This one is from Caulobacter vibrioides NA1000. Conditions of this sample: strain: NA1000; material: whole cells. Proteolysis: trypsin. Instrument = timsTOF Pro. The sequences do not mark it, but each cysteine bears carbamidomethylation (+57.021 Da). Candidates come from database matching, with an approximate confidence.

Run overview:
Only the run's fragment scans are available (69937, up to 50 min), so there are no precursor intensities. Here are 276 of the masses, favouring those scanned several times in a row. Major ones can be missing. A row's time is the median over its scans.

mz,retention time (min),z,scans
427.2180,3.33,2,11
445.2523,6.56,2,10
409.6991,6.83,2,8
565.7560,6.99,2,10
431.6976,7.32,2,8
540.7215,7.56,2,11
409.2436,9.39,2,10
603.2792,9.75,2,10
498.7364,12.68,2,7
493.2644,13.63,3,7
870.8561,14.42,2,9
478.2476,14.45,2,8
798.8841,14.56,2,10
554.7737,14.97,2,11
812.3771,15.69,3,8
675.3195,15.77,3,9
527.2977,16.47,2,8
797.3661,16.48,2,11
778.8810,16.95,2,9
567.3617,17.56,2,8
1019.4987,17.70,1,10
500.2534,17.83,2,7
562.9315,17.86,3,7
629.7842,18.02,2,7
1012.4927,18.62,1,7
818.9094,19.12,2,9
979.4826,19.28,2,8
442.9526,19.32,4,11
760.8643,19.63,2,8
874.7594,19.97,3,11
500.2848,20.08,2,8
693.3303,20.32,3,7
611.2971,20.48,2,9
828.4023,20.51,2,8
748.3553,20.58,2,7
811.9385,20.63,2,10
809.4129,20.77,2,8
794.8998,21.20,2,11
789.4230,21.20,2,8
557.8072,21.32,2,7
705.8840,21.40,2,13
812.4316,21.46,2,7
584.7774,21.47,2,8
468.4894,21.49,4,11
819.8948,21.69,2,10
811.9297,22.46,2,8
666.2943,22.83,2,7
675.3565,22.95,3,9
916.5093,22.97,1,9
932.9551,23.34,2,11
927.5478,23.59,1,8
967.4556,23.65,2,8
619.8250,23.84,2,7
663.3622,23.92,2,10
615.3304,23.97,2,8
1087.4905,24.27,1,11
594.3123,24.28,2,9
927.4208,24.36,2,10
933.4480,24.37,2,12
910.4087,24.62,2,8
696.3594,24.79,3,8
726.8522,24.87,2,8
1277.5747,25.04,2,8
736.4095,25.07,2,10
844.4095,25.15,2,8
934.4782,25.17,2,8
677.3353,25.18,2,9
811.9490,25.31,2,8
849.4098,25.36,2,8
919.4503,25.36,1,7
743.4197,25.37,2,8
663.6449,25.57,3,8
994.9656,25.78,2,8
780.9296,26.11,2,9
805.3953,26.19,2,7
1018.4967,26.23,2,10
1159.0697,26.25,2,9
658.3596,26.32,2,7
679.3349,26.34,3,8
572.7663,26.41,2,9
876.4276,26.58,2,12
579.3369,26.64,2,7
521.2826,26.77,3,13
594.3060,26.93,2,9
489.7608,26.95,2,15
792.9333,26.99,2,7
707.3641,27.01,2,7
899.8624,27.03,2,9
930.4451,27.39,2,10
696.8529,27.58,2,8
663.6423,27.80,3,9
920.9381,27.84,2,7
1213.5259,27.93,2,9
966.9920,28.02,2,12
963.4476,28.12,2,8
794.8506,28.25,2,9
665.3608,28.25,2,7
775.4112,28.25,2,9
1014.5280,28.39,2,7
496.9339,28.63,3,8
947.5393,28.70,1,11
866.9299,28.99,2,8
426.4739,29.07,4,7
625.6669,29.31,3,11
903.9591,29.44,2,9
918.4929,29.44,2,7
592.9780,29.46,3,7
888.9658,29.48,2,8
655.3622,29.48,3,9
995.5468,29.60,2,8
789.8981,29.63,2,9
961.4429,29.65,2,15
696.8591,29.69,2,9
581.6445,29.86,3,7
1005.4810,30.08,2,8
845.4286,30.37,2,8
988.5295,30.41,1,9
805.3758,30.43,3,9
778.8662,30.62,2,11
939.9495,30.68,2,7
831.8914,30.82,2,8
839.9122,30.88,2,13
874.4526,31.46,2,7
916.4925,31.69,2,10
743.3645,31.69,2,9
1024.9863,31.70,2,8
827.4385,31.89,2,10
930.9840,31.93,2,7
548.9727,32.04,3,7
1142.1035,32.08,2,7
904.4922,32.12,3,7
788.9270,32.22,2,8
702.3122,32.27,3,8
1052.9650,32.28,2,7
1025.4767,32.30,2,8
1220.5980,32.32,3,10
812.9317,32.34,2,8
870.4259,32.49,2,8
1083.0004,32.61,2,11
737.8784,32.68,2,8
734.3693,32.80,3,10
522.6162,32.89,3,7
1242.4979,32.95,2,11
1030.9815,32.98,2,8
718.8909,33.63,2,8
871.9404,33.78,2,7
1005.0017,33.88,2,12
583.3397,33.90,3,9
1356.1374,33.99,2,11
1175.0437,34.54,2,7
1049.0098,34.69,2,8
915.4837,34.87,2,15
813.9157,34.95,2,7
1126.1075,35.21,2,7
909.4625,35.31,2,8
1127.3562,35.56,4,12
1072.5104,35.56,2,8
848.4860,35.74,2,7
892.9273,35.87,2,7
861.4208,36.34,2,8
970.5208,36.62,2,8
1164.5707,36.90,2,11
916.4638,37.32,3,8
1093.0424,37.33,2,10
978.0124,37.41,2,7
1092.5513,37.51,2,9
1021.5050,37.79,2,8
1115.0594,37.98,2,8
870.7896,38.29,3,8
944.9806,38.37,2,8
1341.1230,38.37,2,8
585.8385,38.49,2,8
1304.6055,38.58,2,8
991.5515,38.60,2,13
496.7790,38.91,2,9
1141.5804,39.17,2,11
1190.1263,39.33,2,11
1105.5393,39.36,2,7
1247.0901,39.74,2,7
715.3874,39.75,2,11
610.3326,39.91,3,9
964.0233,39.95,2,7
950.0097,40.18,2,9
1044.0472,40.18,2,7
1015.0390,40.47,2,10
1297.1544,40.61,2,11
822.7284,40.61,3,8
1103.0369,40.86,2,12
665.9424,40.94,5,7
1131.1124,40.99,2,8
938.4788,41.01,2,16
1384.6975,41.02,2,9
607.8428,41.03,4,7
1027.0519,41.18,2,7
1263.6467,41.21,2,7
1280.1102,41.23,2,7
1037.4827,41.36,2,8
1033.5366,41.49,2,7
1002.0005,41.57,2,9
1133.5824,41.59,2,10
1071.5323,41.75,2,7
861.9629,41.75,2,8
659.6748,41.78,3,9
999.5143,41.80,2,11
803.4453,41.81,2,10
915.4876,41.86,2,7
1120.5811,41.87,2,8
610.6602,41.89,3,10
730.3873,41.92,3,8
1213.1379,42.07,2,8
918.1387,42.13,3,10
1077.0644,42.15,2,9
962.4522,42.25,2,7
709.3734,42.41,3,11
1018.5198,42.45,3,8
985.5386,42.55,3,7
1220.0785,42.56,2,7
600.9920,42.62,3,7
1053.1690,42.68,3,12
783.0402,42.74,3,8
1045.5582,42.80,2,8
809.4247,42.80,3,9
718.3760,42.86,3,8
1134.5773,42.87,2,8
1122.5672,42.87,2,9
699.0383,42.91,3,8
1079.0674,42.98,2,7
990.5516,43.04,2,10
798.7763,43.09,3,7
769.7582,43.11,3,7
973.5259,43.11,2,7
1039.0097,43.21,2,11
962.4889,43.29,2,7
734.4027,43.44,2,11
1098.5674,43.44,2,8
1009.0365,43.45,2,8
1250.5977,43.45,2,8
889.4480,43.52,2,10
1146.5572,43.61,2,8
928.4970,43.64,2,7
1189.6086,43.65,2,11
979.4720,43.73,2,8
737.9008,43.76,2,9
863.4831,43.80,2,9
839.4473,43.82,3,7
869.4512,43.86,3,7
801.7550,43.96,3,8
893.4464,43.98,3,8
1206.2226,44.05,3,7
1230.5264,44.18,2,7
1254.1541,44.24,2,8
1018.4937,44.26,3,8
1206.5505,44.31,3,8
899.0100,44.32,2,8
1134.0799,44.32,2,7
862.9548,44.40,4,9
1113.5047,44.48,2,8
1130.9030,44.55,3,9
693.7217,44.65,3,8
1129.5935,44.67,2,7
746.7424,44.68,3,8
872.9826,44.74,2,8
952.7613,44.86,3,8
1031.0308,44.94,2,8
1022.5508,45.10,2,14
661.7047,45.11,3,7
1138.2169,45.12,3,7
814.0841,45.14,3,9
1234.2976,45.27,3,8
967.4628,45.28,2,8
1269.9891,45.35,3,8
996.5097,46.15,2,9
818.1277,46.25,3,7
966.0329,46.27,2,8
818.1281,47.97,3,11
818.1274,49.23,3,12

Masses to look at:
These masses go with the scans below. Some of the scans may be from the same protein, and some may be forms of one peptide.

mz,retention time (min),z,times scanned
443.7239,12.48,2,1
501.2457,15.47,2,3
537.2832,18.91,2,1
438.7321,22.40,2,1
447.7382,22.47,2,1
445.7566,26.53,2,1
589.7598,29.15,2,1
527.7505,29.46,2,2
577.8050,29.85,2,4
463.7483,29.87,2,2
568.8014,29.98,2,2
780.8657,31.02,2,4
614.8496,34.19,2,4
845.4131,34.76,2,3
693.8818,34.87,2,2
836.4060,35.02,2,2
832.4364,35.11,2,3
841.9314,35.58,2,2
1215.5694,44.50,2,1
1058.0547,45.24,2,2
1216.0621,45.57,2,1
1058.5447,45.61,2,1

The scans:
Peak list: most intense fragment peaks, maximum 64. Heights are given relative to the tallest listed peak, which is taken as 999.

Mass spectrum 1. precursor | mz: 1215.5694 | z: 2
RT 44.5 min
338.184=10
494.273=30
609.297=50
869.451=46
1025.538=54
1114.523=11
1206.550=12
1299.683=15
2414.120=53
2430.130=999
Match: GFGNGNGNDGIESSVGVFIDGVYR (prob. 60%); another sequence or form (prob. 40%)
Fragment assignments:
338.184,y2
494.273,y4
609.297,y5
869.451,y7
1025.538,y9
1206.550,precursor-H2O²⁺
2430.130,precursor

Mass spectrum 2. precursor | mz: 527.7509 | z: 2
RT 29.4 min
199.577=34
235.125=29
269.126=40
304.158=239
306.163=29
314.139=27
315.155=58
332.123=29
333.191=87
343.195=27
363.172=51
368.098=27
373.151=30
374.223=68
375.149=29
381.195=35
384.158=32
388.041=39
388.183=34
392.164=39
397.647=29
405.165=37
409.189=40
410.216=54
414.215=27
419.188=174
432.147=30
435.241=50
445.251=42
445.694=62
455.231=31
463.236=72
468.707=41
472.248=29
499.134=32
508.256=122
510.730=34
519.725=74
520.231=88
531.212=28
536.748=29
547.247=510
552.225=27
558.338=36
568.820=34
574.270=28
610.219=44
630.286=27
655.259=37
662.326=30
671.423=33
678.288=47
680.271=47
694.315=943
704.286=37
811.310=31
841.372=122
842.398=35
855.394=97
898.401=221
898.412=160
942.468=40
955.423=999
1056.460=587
Match: VGGFFQDER (prob. 99%)
Fragment assignments:
304.158,y2
409.189,internal GGFF
419.188,y3
508.256,b5
547.247,y4
694.315,y5
841.372,y6
898.401,y7
955.423,y8

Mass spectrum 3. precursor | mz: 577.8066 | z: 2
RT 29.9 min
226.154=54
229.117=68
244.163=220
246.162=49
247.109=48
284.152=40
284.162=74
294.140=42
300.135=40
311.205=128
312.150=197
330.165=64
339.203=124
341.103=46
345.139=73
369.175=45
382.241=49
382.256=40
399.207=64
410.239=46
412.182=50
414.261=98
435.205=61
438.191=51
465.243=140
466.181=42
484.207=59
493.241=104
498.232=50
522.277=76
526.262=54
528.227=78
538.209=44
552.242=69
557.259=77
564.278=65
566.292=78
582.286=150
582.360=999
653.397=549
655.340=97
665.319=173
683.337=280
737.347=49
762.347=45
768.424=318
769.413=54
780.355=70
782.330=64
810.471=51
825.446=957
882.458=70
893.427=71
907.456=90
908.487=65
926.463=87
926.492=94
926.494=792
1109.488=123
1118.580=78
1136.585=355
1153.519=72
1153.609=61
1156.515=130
Match: DLTGDAPAGIPK (prob. 99%)
Fragment assignments:
226.154,y2-H2O
229.117,b2
244.163,y2
330.165,b3
339.203,internal PAGI
345.139,internal TGDA
369.175,b4-H2O
484.207,b5-H2O
582.360,y6
653.397,y7
768.424,y8
780.355,b9-H2O
825.446,y9
893.427,b10-H2O
908.487,y10-H2O
926.494,y10

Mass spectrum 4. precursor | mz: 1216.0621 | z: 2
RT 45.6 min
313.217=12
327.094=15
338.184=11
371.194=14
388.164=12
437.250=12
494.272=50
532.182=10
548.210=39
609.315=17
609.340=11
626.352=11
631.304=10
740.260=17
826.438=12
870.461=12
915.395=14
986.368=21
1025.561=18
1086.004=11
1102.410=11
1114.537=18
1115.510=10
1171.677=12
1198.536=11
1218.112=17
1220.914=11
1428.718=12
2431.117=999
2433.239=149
Match: GFGNGN(+0.98)GNDGIESSVGVFIDGVYR (prob. 30%); GFGN(+0.98)GNGNDGIESSVGVFIDGVYR (prob. 25%); another sequence or form (prob. 45%)
Fragment assignments (top candidate):
338.184,y2
437.250,y3
494.272,y4
548.210,b6
2431.117,precursor

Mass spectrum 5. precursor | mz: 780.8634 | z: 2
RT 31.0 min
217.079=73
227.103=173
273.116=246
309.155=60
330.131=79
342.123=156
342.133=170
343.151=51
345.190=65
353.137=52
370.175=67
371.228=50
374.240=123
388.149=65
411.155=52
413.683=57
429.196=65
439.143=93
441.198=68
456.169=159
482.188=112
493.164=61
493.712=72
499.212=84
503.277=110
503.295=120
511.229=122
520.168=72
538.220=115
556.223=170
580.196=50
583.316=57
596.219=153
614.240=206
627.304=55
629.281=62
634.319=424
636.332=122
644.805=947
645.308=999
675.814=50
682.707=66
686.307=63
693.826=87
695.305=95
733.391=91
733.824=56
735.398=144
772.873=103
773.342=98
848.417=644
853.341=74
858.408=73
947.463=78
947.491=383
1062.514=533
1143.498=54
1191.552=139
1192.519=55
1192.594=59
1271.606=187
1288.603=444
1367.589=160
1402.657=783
Match: SANPEDVDVMEAGVK (prob. 99%)
Fragment assignments:
227.103,internal PE
273.116,b3
330.131,internal DVD
370.175,b4
374.240,y4
429.196,internal DVDV
441.198,internal PEDV
456.169,internal NPED
482.188,b5-NH3
499.212,b5
503.277,y5
556.223,internal PEDVD
614.240,b6
634.319,y6
644.805,y12²⁺
645.308,y12²⁺+i
695.305,b7-H2O
733.391,y7
848.417,y8
947.491,y9
1062.514,y10
1191.552,y11
1288.603,y12
1402.657,y13

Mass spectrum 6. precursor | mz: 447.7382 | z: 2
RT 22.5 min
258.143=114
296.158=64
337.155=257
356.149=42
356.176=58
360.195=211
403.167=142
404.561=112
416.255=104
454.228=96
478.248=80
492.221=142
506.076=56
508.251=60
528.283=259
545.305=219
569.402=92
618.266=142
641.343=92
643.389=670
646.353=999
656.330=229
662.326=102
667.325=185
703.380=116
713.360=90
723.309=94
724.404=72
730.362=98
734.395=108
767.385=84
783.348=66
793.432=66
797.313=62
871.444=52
Match: TFTQEIR (prob. 75%); TFTQELR (prob. 15%)
Fragment assignments (top candidate):
528.283,y4-NH3
545.305,y4
646.353,y5
793.432,y6

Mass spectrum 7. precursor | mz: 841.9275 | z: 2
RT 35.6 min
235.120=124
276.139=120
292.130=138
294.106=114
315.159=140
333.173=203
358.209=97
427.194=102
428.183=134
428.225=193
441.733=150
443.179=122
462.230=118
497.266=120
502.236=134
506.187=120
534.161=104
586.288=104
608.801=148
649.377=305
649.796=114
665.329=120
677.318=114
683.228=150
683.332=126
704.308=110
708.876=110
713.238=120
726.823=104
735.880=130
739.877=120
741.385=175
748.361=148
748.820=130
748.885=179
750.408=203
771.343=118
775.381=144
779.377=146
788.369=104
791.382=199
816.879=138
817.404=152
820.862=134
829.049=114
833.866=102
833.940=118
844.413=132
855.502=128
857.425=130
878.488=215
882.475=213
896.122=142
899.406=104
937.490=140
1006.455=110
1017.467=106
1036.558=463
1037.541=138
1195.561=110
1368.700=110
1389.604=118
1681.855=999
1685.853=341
Match: VSQFNATGQTN(+0.98)FVIR (prob. 85%); another sequence or form (prob. 15%)
Fragment assignments:
462.230,b4
649.377,y5
739.877,y13-H2O²⁺
748.361,b7
748.885,y13²⁺
750.408,y6
788.369,b8-NH3
878.488,y7
1017.467,b10-NH3
1036.558,y9
1368.700,y12

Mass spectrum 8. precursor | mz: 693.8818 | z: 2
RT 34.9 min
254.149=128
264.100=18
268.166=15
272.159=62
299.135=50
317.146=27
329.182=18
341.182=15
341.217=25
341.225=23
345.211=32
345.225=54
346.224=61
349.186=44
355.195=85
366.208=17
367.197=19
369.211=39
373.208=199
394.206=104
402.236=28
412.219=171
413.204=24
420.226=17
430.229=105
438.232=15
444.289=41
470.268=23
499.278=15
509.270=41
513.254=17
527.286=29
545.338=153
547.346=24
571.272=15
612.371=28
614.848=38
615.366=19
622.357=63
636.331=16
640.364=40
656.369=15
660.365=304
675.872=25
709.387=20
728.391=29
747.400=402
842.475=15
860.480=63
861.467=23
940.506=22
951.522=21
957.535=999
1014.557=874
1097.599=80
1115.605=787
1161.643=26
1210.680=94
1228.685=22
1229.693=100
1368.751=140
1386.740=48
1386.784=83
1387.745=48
Match: GTITGPLSDTVAVR (prob. 99%)
Fragment assignments:
254.149,b3-H2O
268.166,internal GPL
272.159,b3
345.211,a4
345.225,y3
355.195,b4-H2O
369.211,internal ITGP
373.208,b4
402.236,a5
412.219,b5-H2O
413.204,internal PLSD
430.229,b5
444.289,y4
470.268,y9-H2O²⁺
509.270,b6-H2O
527.286,b6
545.338,y5
612.371,a7
614.848,y12²⁺
622.357,b7-H2O
640.364,b7
656.369,y13-H2O²⁺
660.365,y6
709.387,b8-H2O
747.400,y7
842.475,y8-H2O
860.480,y8
940.506,y9-NH3
957.535,y9
1014.557,y10
1097.599,y11-H2O
1115.605,y11
1210.680,y12-H2O
1228.685,y12

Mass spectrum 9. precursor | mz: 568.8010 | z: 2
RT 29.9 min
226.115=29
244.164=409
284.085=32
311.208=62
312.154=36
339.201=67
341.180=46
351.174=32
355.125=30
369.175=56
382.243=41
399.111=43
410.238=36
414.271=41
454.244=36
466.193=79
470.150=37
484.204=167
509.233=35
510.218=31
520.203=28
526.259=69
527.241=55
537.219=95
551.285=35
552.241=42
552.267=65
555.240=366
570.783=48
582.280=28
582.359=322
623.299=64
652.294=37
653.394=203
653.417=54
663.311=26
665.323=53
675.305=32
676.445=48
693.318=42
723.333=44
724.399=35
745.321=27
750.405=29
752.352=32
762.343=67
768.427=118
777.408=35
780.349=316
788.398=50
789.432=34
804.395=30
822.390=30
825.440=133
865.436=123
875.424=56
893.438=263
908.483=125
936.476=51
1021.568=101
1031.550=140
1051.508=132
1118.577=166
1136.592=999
Relative to scan 3, this peptide measures about 18.01 Da lighter. Recurring here: scan 3's y2, y6, y7, y8 and y9. Shifted by that mass: scan 3's b3 to 312.154, y10 to 908.483.
Match: DLT(-18.01)GDAPAGIPK (prob. 90%)
Fragment assignments:
244.164,y2
312.154,b3
339.201,internal PAGI
341.180,a4
369.175,b4
414.271,y4
466.193,b5-H2O
484.204,b5
555.240,b6
582.359,y6
652.294,b7
653.394,y7
723.333,b8
750.405,y8-H2O
752.352,a9
762.343,b9-H2O
768.427,y8
780.349,b9
825.440,y9
865.436,a10
875.424,b10-H2O
893.438,b10
908.483,y10
1021.568,y11
1136.592,precursor

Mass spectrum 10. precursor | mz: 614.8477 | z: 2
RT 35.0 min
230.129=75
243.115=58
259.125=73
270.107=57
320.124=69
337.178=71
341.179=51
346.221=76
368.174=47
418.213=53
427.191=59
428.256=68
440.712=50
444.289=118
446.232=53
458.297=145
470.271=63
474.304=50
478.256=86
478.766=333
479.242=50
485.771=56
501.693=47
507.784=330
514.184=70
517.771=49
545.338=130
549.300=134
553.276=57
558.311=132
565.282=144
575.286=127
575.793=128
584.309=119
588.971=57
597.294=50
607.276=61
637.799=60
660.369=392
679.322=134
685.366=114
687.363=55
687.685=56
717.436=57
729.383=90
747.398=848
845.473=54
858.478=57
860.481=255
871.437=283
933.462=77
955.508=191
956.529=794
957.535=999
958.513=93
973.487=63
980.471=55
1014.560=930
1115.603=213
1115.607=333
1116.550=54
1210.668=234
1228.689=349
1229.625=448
Compared with scan 8, this peptide measures about 158.07 Da lighter. The peaks in common include that scan's y4, y5, y6, y7, y8, y9, y10 and y11.
Match: ITGPLSDTVAVR (prob. 99%)
Fragment assignments:
444.289,y4
470.271,y9-H2O²⁺
507.784,y10²⁺
545.338,y5
549.300,y11-H2O²⁺
558.311,y11²⁺
660.369,y6
729.383,y7-H2O
747.398,y7
860.481,y8
955.508,b10
957.535,y9
1014.560,y10
1115.607,y11
1228.689,precursor

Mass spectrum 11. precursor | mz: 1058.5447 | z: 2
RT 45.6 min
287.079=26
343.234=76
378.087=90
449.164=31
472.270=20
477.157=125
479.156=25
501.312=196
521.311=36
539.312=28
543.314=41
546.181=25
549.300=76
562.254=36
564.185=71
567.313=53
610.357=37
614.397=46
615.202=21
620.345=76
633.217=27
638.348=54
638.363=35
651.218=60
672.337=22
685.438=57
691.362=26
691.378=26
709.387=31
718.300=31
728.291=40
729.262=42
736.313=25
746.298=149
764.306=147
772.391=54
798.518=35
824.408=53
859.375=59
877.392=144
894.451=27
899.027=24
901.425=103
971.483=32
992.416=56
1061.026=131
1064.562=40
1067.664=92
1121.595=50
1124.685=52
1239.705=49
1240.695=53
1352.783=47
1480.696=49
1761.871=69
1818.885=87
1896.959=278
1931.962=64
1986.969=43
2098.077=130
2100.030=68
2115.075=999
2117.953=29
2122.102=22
Match: CCGVSSILN(+0.98)GPATLAIGGVLR (prob. 99%)
Fragment assignments:
378.087,b3
449.164,a4
477.157,b4
501.312,y5
546.181,b5-H2O
564.185,b5
614.397,y6
620.345,y13²⁺
633.217,b6-H2O
651.218,b6
685.438,y7
736.313,a7
746.298,b7-H2O
764.306,b7
798.518,y8
859.375,b8-H2O
877.392,b8
992.416,b9
1067.664,y11
1124.685,y12
1239.705,y13
1352.783,y14

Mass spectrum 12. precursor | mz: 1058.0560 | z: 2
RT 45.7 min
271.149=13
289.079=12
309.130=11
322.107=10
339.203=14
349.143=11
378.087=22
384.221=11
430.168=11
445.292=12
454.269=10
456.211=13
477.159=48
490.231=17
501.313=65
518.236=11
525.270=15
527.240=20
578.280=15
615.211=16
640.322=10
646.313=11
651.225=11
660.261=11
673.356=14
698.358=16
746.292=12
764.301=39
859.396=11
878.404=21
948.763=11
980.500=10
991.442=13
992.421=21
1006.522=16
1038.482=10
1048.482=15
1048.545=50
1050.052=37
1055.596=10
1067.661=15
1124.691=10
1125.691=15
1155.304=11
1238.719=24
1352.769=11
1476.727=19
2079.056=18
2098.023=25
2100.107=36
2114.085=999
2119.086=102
Compared with scan 11, this peptide measures about 0.98 Da lighter. The peaks in common include scan 11's b3, b4, b6, b7, y5, y11 and y12. Shifted by that mass: that scan's b9 to 991.442, y13 to 1238.719.
Match: CCGVSSILNGPATLAIGGVLR (prob. 90%)
Fragment assignments:
378.087,b3
477.159,b4
501.313,y5
651.225,b6
746.292,b7-H2O
764.301,b7
859.396,b8-H2O
991.442,b9
1067.661,y11
1124.691,y12
1238.719,y13

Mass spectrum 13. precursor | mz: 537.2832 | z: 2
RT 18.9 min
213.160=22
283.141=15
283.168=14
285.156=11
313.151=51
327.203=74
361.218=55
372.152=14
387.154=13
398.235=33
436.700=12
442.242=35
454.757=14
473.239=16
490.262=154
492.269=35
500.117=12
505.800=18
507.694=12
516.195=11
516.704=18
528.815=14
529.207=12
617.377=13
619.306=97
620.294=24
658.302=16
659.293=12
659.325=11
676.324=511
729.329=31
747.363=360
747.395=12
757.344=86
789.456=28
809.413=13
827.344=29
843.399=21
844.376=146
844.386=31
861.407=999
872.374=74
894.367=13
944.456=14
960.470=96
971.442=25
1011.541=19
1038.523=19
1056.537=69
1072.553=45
Match: LVNAGEESVR (prob. 99%)
Fragment assignments:
213.160,b2
285.156,internal VNA
327.203,b3
361.218,y3
372.152,internal NAGE
387.154,internal AGEE
398.235,b4
473.239,y4-NH3
490.262,y4
619.306,y5
659.293,y6-NH3
676.324,y6
747.363,y7
843.399,y8-H2O
844.376,y8-NH3
861.407,y8
960.470,y9

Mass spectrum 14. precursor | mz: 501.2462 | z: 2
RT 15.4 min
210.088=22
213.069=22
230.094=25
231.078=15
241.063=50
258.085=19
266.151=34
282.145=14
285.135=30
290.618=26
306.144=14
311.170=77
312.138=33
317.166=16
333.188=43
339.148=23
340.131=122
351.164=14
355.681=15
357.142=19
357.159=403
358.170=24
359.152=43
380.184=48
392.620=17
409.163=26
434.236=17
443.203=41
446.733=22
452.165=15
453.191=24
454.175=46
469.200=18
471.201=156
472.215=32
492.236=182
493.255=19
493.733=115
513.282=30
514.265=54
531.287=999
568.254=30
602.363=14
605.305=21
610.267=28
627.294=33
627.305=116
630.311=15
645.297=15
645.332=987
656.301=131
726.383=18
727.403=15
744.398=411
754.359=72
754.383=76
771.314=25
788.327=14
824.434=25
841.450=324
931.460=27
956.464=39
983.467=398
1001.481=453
Match: CPVNPTTGR (prob. 99%)
Fragment assignments:
230.094,a2
266.151,y5²⁺
311.170,internal PVN
333.188,y3
339.148,b3-H2O
357.159,b3
434.236,y4
443.203,a4
453.191,b4-H2O
454.175,b4-NH3
471.201,b4
492.236,precursor-H2O²⁺
513.282,y5-H2O
514.265,y5-NH3
531.287,y5
568.254,b5
645.332,y6
726.383,y7-H2O
744.398,y7
841.450,y8
1001.481,precursor

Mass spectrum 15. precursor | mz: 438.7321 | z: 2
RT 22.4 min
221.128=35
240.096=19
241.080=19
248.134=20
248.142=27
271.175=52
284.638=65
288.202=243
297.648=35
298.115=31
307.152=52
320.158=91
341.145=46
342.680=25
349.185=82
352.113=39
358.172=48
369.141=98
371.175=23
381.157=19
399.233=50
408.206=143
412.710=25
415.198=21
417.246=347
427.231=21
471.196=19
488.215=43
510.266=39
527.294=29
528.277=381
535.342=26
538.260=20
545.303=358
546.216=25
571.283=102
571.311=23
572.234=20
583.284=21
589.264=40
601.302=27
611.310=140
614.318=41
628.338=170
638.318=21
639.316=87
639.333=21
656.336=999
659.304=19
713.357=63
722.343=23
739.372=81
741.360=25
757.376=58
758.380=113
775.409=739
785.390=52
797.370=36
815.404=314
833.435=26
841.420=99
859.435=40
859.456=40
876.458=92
Match: TFT(-18.01)QEIR (prob. 90%)
Fragment assignments:
221.128,a2
271.175,y2-NH3
288.202,y2
341.145,internal T(-18.01)QE
399.233,y3-H2O
417.246,y3
488.215,internal FT(-18.01)QE
527.294,y4-H2O
528.277,y4-NH3
545.303,y4
572.234,b5-NH3
589.264,b5
611.310,y5-NH3
628.338,y5
758.380,y6-NH3
775.409,y6
876.458,precursor

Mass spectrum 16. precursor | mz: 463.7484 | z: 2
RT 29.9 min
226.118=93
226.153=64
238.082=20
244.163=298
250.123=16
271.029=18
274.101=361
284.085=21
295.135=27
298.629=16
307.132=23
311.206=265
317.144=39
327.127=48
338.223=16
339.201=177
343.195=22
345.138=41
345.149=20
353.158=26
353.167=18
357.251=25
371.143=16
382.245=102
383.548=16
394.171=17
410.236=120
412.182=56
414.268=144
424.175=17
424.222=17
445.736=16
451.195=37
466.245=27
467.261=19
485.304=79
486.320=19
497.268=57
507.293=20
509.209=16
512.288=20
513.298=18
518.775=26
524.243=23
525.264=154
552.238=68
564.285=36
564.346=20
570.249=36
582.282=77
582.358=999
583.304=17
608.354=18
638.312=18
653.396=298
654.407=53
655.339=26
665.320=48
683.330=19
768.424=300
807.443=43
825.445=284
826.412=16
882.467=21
Relative to scan 3, this peptide measures about 228.12 Da lighter. The peaks in common include that scan's y2, y6, y7, y8 and y9.
Match: TGDAPAGIPK (prob. 99%)
Fragment assignments:
226.118,internal PAG
226.153,y2-H2O
244.163,y2
274.101,b3
317.144,a4
327.127,b4-H2O
339.201,internal PAGI
345.138,b4
357.251,y3
414.268,y4
424.175,b5-H2O
485.304,y5
552.238,b7-H2O
570.249,b7
582.358,y6
653.396,y7
655.339,a8
665.320,b8-H2O
683.330,b8
768.424,y8
807.443,y9-H2O
825.445,y9

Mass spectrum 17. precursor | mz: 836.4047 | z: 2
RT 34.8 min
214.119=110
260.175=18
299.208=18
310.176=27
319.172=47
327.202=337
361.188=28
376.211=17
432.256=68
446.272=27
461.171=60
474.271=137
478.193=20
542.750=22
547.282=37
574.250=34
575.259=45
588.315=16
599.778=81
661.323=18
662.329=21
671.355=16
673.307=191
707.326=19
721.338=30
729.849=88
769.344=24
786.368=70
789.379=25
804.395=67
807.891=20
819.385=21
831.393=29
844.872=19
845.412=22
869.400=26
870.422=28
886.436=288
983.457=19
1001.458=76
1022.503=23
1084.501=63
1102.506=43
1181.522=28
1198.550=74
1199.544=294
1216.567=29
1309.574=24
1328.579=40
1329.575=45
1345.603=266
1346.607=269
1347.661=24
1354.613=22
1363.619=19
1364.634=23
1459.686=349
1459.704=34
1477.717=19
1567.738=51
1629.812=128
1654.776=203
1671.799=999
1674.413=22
Match: NVIFNT(-18.01)DPQNDLSGR (prob. 85%); another sequence or form (prob. 15%)
Fragment assignments:
214.119,b2
299.208,a3
310.176,b3-NH3
319.172,y3
327.202,b3
432.256,y4
446.272,a4
474.271,b4
542.750,y10²⁺
547.282,y5
588.315,b5
599.778,y11²⁺
661.323,y6
671.355,b6
673.307,y12²⁺
721.338,y13-NH3²⁺
729.849,y13²⁺
769.344,b7-NH3
786.368,b7
789.379,y7
869.400,y8-NH3
886.436,y8
983.457,y9-H2O
1001.458,y9
1084.501,y10
1181.522,y11-NH3
1198.550,y11
1328.579,y12-NH3
1329.575,y12-NH3+i
1345.603,y12
1346.607,y12+i
1671.799,precursor

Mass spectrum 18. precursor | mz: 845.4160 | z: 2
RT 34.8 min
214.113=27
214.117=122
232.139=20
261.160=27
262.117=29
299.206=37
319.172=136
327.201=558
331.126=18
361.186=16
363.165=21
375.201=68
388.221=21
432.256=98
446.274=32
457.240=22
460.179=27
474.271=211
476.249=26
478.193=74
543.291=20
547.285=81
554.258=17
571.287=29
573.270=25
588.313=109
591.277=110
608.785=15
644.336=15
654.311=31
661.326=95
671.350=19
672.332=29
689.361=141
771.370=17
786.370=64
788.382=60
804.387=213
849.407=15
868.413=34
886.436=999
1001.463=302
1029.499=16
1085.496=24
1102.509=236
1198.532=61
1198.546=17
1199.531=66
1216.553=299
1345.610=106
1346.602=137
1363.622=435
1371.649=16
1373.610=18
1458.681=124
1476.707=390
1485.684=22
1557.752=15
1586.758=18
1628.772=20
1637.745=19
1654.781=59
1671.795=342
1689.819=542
Compared with scan 17, this peptide measures about 18.02 Da heavier. Shared peaks include that scan's b4, b5, y3, y4, y5, y6, y8 and y9. Moved by the same mass, divided by the ion's charge: scan 17's b6 to 689.361, b7 to 804.387, y10 to 1102.509, y11 to 1216.553, y11²⁺ to 608.785.
Match: NVIFNTDPQNDLSGR (prob. 99%)
Fragment assignments:
214.117,b2
232.139,y2
261.160,internal IF
262.117,internal FN
299.206,a3
319.172,y3
327.201,b3
331.126,internal NTD
363.165,internal FNT
375.201,internal IFN
432.256,y4
446.274,a4
457.240,b4-NH3
474.271,b4
476.249,internal IFNT
478.193,internal FNTD
547.285,y5
571.287,b5-NH3
588.313,b5
608.785,y11²⁺
661.326,y6
671.350,b6-H2O
672.332,b6-NH3
689.361,b6
771.370,y7-H2O
786.370,b7-H2O
804.387,b7
886.436,y8
1001.463,y9
1029.499,b9
1102.509,y10
1198.546,y11-H2O
1199.531,y11-NH3
1216.553,y11
1345.610,y12-H2O
1346.602,y12-NH3
1363.622,y12
1371.649,b12
1458.681,b13
1476.707,y13
1557.752,y14-H2O
1689.819,precursor

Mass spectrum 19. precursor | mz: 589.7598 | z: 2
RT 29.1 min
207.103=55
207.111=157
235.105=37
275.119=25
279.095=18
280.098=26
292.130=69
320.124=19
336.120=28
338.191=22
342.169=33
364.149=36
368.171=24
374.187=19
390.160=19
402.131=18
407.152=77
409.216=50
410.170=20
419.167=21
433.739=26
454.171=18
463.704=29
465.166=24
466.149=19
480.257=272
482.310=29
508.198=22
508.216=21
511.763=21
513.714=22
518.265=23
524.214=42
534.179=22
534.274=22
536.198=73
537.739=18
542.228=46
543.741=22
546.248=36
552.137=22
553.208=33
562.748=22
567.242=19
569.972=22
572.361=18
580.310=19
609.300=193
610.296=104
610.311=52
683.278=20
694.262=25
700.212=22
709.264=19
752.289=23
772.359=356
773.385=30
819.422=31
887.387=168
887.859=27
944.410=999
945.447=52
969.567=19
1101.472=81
Match: SFGDYEAYAR (prob. 99%)
Fragment assignments:
207.111,a2
235.105,b2
279.095,internal DY
292.130,b3
320.124,internal FGD
336.120,internal GDY
364.149,internal YEA
407.152,b4
409.216,y3
463.704,y8-H2O²⁺
480.257,y4
537.739,y9-NH3²⁺
546.248,y9²⁺
609.300,y5
752.289,b7-H2O
772.359,y6
887.387,y7
944.410,y8

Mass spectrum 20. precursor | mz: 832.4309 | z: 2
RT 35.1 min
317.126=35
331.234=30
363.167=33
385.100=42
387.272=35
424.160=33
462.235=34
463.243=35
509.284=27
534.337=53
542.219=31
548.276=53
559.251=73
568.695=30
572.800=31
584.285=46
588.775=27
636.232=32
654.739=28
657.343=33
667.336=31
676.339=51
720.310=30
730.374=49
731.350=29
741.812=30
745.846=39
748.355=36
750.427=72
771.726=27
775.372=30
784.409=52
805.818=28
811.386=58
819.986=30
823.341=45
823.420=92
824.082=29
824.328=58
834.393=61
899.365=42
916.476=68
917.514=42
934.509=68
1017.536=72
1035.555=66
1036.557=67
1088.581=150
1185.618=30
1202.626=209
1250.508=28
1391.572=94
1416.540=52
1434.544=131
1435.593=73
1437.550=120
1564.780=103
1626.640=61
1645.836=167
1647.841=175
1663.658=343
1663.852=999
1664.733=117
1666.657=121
Match: VSQFNAT(-18.01)GQTNFVIR (prob. 75%); another sequence or form (prob. 25%)
Fragment assignments:
387.272,y3
462.235,b4
509.284,y9²⁺
534.337,y4
559.251,b5-NH3
730.374,y13-H2O²⁺
823.420,precursor-H2O²⁺
934.509,y8
1017.536,y9
1088.581,y10
1185.618,y11-NH3
1202.626,y11
1564.780,y14
1663.852,precursor

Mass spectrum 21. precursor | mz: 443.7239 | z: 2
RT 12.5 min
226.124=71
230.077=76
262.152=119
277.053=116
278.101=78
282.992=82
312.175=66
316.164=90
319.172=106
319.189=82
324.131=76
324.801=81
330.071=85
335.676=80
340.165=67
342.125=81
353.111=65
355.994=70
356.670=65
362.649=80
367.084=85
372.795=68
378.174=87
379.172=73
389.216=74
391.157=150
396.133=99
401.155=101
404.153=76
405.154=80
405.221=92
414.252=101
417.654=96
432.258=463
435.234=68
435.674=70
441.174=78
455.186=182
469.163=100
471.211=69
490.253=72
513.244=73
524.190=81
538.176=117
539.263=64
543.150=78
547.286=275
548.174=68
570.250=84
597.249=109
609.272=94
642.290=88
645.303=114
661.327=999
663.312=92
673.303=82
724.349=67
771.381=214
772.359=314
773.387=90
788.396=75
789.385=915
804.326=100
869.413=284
Compared with scan 18, this peptide measures about 803.38 Da lighter. Recurring here: scan 18's y3, y4, y5 and y6.
Match: PQNDLSGR (prob. 99%)
Fragment assignments:
230.077,internal ND
319.172,y3
340.165,b3
414.252,y4-H2O
432.258,y4
455.186,b4
547.286,y5
661.327,y6
771.381,y7-H2O
772.359,y7-NH3
789.385,y7

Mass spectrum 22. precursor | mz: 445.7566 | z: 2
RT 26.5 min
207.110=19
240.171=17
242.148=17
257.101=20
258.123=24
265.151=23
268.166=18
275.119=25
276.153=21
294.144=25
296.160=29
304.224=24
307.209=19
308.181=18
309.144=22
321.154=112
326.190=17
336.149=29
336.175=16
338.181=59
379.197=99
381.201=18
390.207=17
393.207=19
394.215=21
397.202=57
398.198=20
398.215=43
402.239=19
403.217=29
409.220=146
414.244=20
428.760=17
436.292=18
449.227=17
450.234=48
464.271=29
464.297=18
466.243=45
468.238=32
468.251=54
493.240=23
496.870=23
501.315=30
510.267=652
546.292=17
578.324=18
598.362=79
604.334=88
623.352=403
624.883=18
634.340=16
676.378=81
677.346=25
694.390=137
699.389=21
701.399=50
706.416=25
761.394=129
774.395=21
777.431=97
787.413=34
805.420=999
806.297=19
Match: LT(-18.01)AITAYR (prob. 90%)
Fragment assignments:
240.171,a3
268.166,b3
321.154,y2-NH3
338.181,y2
409.220,y3
493.240,y4-NH3
510.267,y4
623.352,y5
676.378,y6-H2O
694.390,y6
777.431,y7

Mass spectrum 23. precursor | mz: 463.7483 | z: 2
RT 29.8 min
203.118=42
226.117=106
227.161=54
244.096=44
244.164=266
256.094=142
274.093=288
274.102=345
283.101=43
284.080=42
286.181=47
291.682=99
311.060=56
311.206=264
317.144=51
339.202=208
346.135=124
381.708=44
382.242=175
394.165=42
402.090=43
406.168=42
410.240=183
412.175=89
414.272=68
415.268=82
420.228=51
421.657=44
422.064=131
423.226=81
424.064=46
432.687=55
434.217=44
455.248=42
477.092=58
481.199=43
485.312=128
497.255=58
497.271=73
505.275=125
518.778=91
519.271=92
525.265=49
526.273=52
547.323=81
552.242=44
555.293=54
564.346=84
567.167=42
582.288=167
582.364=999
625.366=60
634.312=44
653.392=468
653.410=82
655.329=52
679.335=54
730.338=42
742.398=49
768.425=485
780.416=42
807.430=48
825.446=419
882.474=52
Same precursor as scan 16 and at about the same time. Shared peaks include scan 16's b3, y2, y4, y5, y6, y7, y8 and y9.
Match: TGDAPAGIPK (prob. 99%)
Fragment assignments:
226.117,internal PAG
244.164,y2
256.094,b3-H2O
274.102,b3
291.682,y6²⁺
339.202,internal PAGI
414.272,y4
485.312,y5
552.242,b7-H2O
582.364,y6
653.392,y7
768.425,y8
807.430,y9-H2O
825.446,y9

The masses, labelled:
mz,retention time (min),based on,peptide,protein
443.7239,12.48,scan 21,PQNDLSGR,TonB-dependent receptor (A0A0H3C705)
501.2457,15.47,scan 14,CPVNPTTGR,TonB-dependent receptor (A0A0H3C705)
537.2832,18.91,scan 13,LVNAGEESVR,TonB-dependent receptor (A0A0H3C705)
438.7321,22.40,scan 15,TFT(-18.01)QEIR,TonB-dependent receptor (A0A0H3C705)
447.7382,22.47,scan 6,TFTQEIR (I or L uncertain),TonB-dependent receptor (A0A0H3C705)
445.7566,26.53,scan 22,LT(-18.01)AITAYR,TonB-dependent receptor (A0A0H3C705)
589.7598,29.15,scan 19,SFGDYEAYAR,TonB-dependent receptor (A0A0H3C705)
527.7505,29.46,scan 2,VGGFFQDER,TonB-dependent receptor (A0A0H3C705)
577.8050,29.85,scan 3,DLTGDAPAGIPK,TonB-dependent receptor (A0A0H3C705)
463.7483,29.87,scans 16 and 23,TGDAPAGIPK,TonB-dependent receptor (A0A0H3C705)
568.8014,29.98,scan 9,DLT(-18.01)GDAPAGIPK,TonB-dependent receptor (A0A0H3C705)
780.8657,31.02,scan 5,SANPEDVDVMEAGVK,TonB-dependent receptor (A0A0H3C705)
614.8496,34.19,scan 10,ITGPLSDTVAVR,TonB-dependent receptor (A0A0H3C705)
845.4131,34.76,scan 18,NVIFNTDPQNDLSGR,TonB-dependent receptor (A0A0H3C705)
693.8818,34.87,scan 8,GTITGPLSDTVAVR,TonB-dependent receptor (A0A0H3C705)
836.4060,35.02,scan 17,NVIFNT(-18.01)DPQNDLSGR,TonB-dependent receptor (A0A0H3C705)
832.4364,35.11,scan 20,VSQFNAT(-18.01)GQTNFVIR (uncertain),"TonB-dependent receptor (A0A0H3C705), if the peptide is right"
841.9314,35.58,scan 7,VSQFNATGQTN(+0.98)FVIR,TonB-dependent receptor (A0A0H3C705)
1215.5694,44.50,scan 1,GFGNGNGNDGIESSVGVFIDGVYR (uncertain),"TonB-dependent receptor (A0A0H3C705), if the peptide is right"
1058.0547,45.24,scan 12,CCGVSSILNGPATLAIGGVLR,TonB-dependent receptor (A0A0H3C705)
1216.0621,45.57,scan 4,GFGNGN(+0.98)GNDGIESSVGVFIDGVYR (only a guess),"TonB-dependent receptor (A0A0H3C705), if the peptide is right"
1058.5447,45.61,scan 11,CCGVSSILN(+0.98)GPATLAIGGVLR,TonB-dependent receptor (A0A0H3C705)

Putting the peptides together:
- Scans 2, 3, 5, 6, 7, 8, 9, 10, 11, 12, 13, 14, 15, 16, 17, 18, 19, 21, 22 and 23: 15 peptides of TonB-dependent receptor (CCNA_01042, A0A0H3C705). These scans cover residues 81-95, 184-197, 253-273, 286-300, 315-322, 350-356, 369-377, 601-615, 647-656, 699-707, 713-724 and 736-745 of its 831 residues. Scans 1, 4 and 20 may belong here too.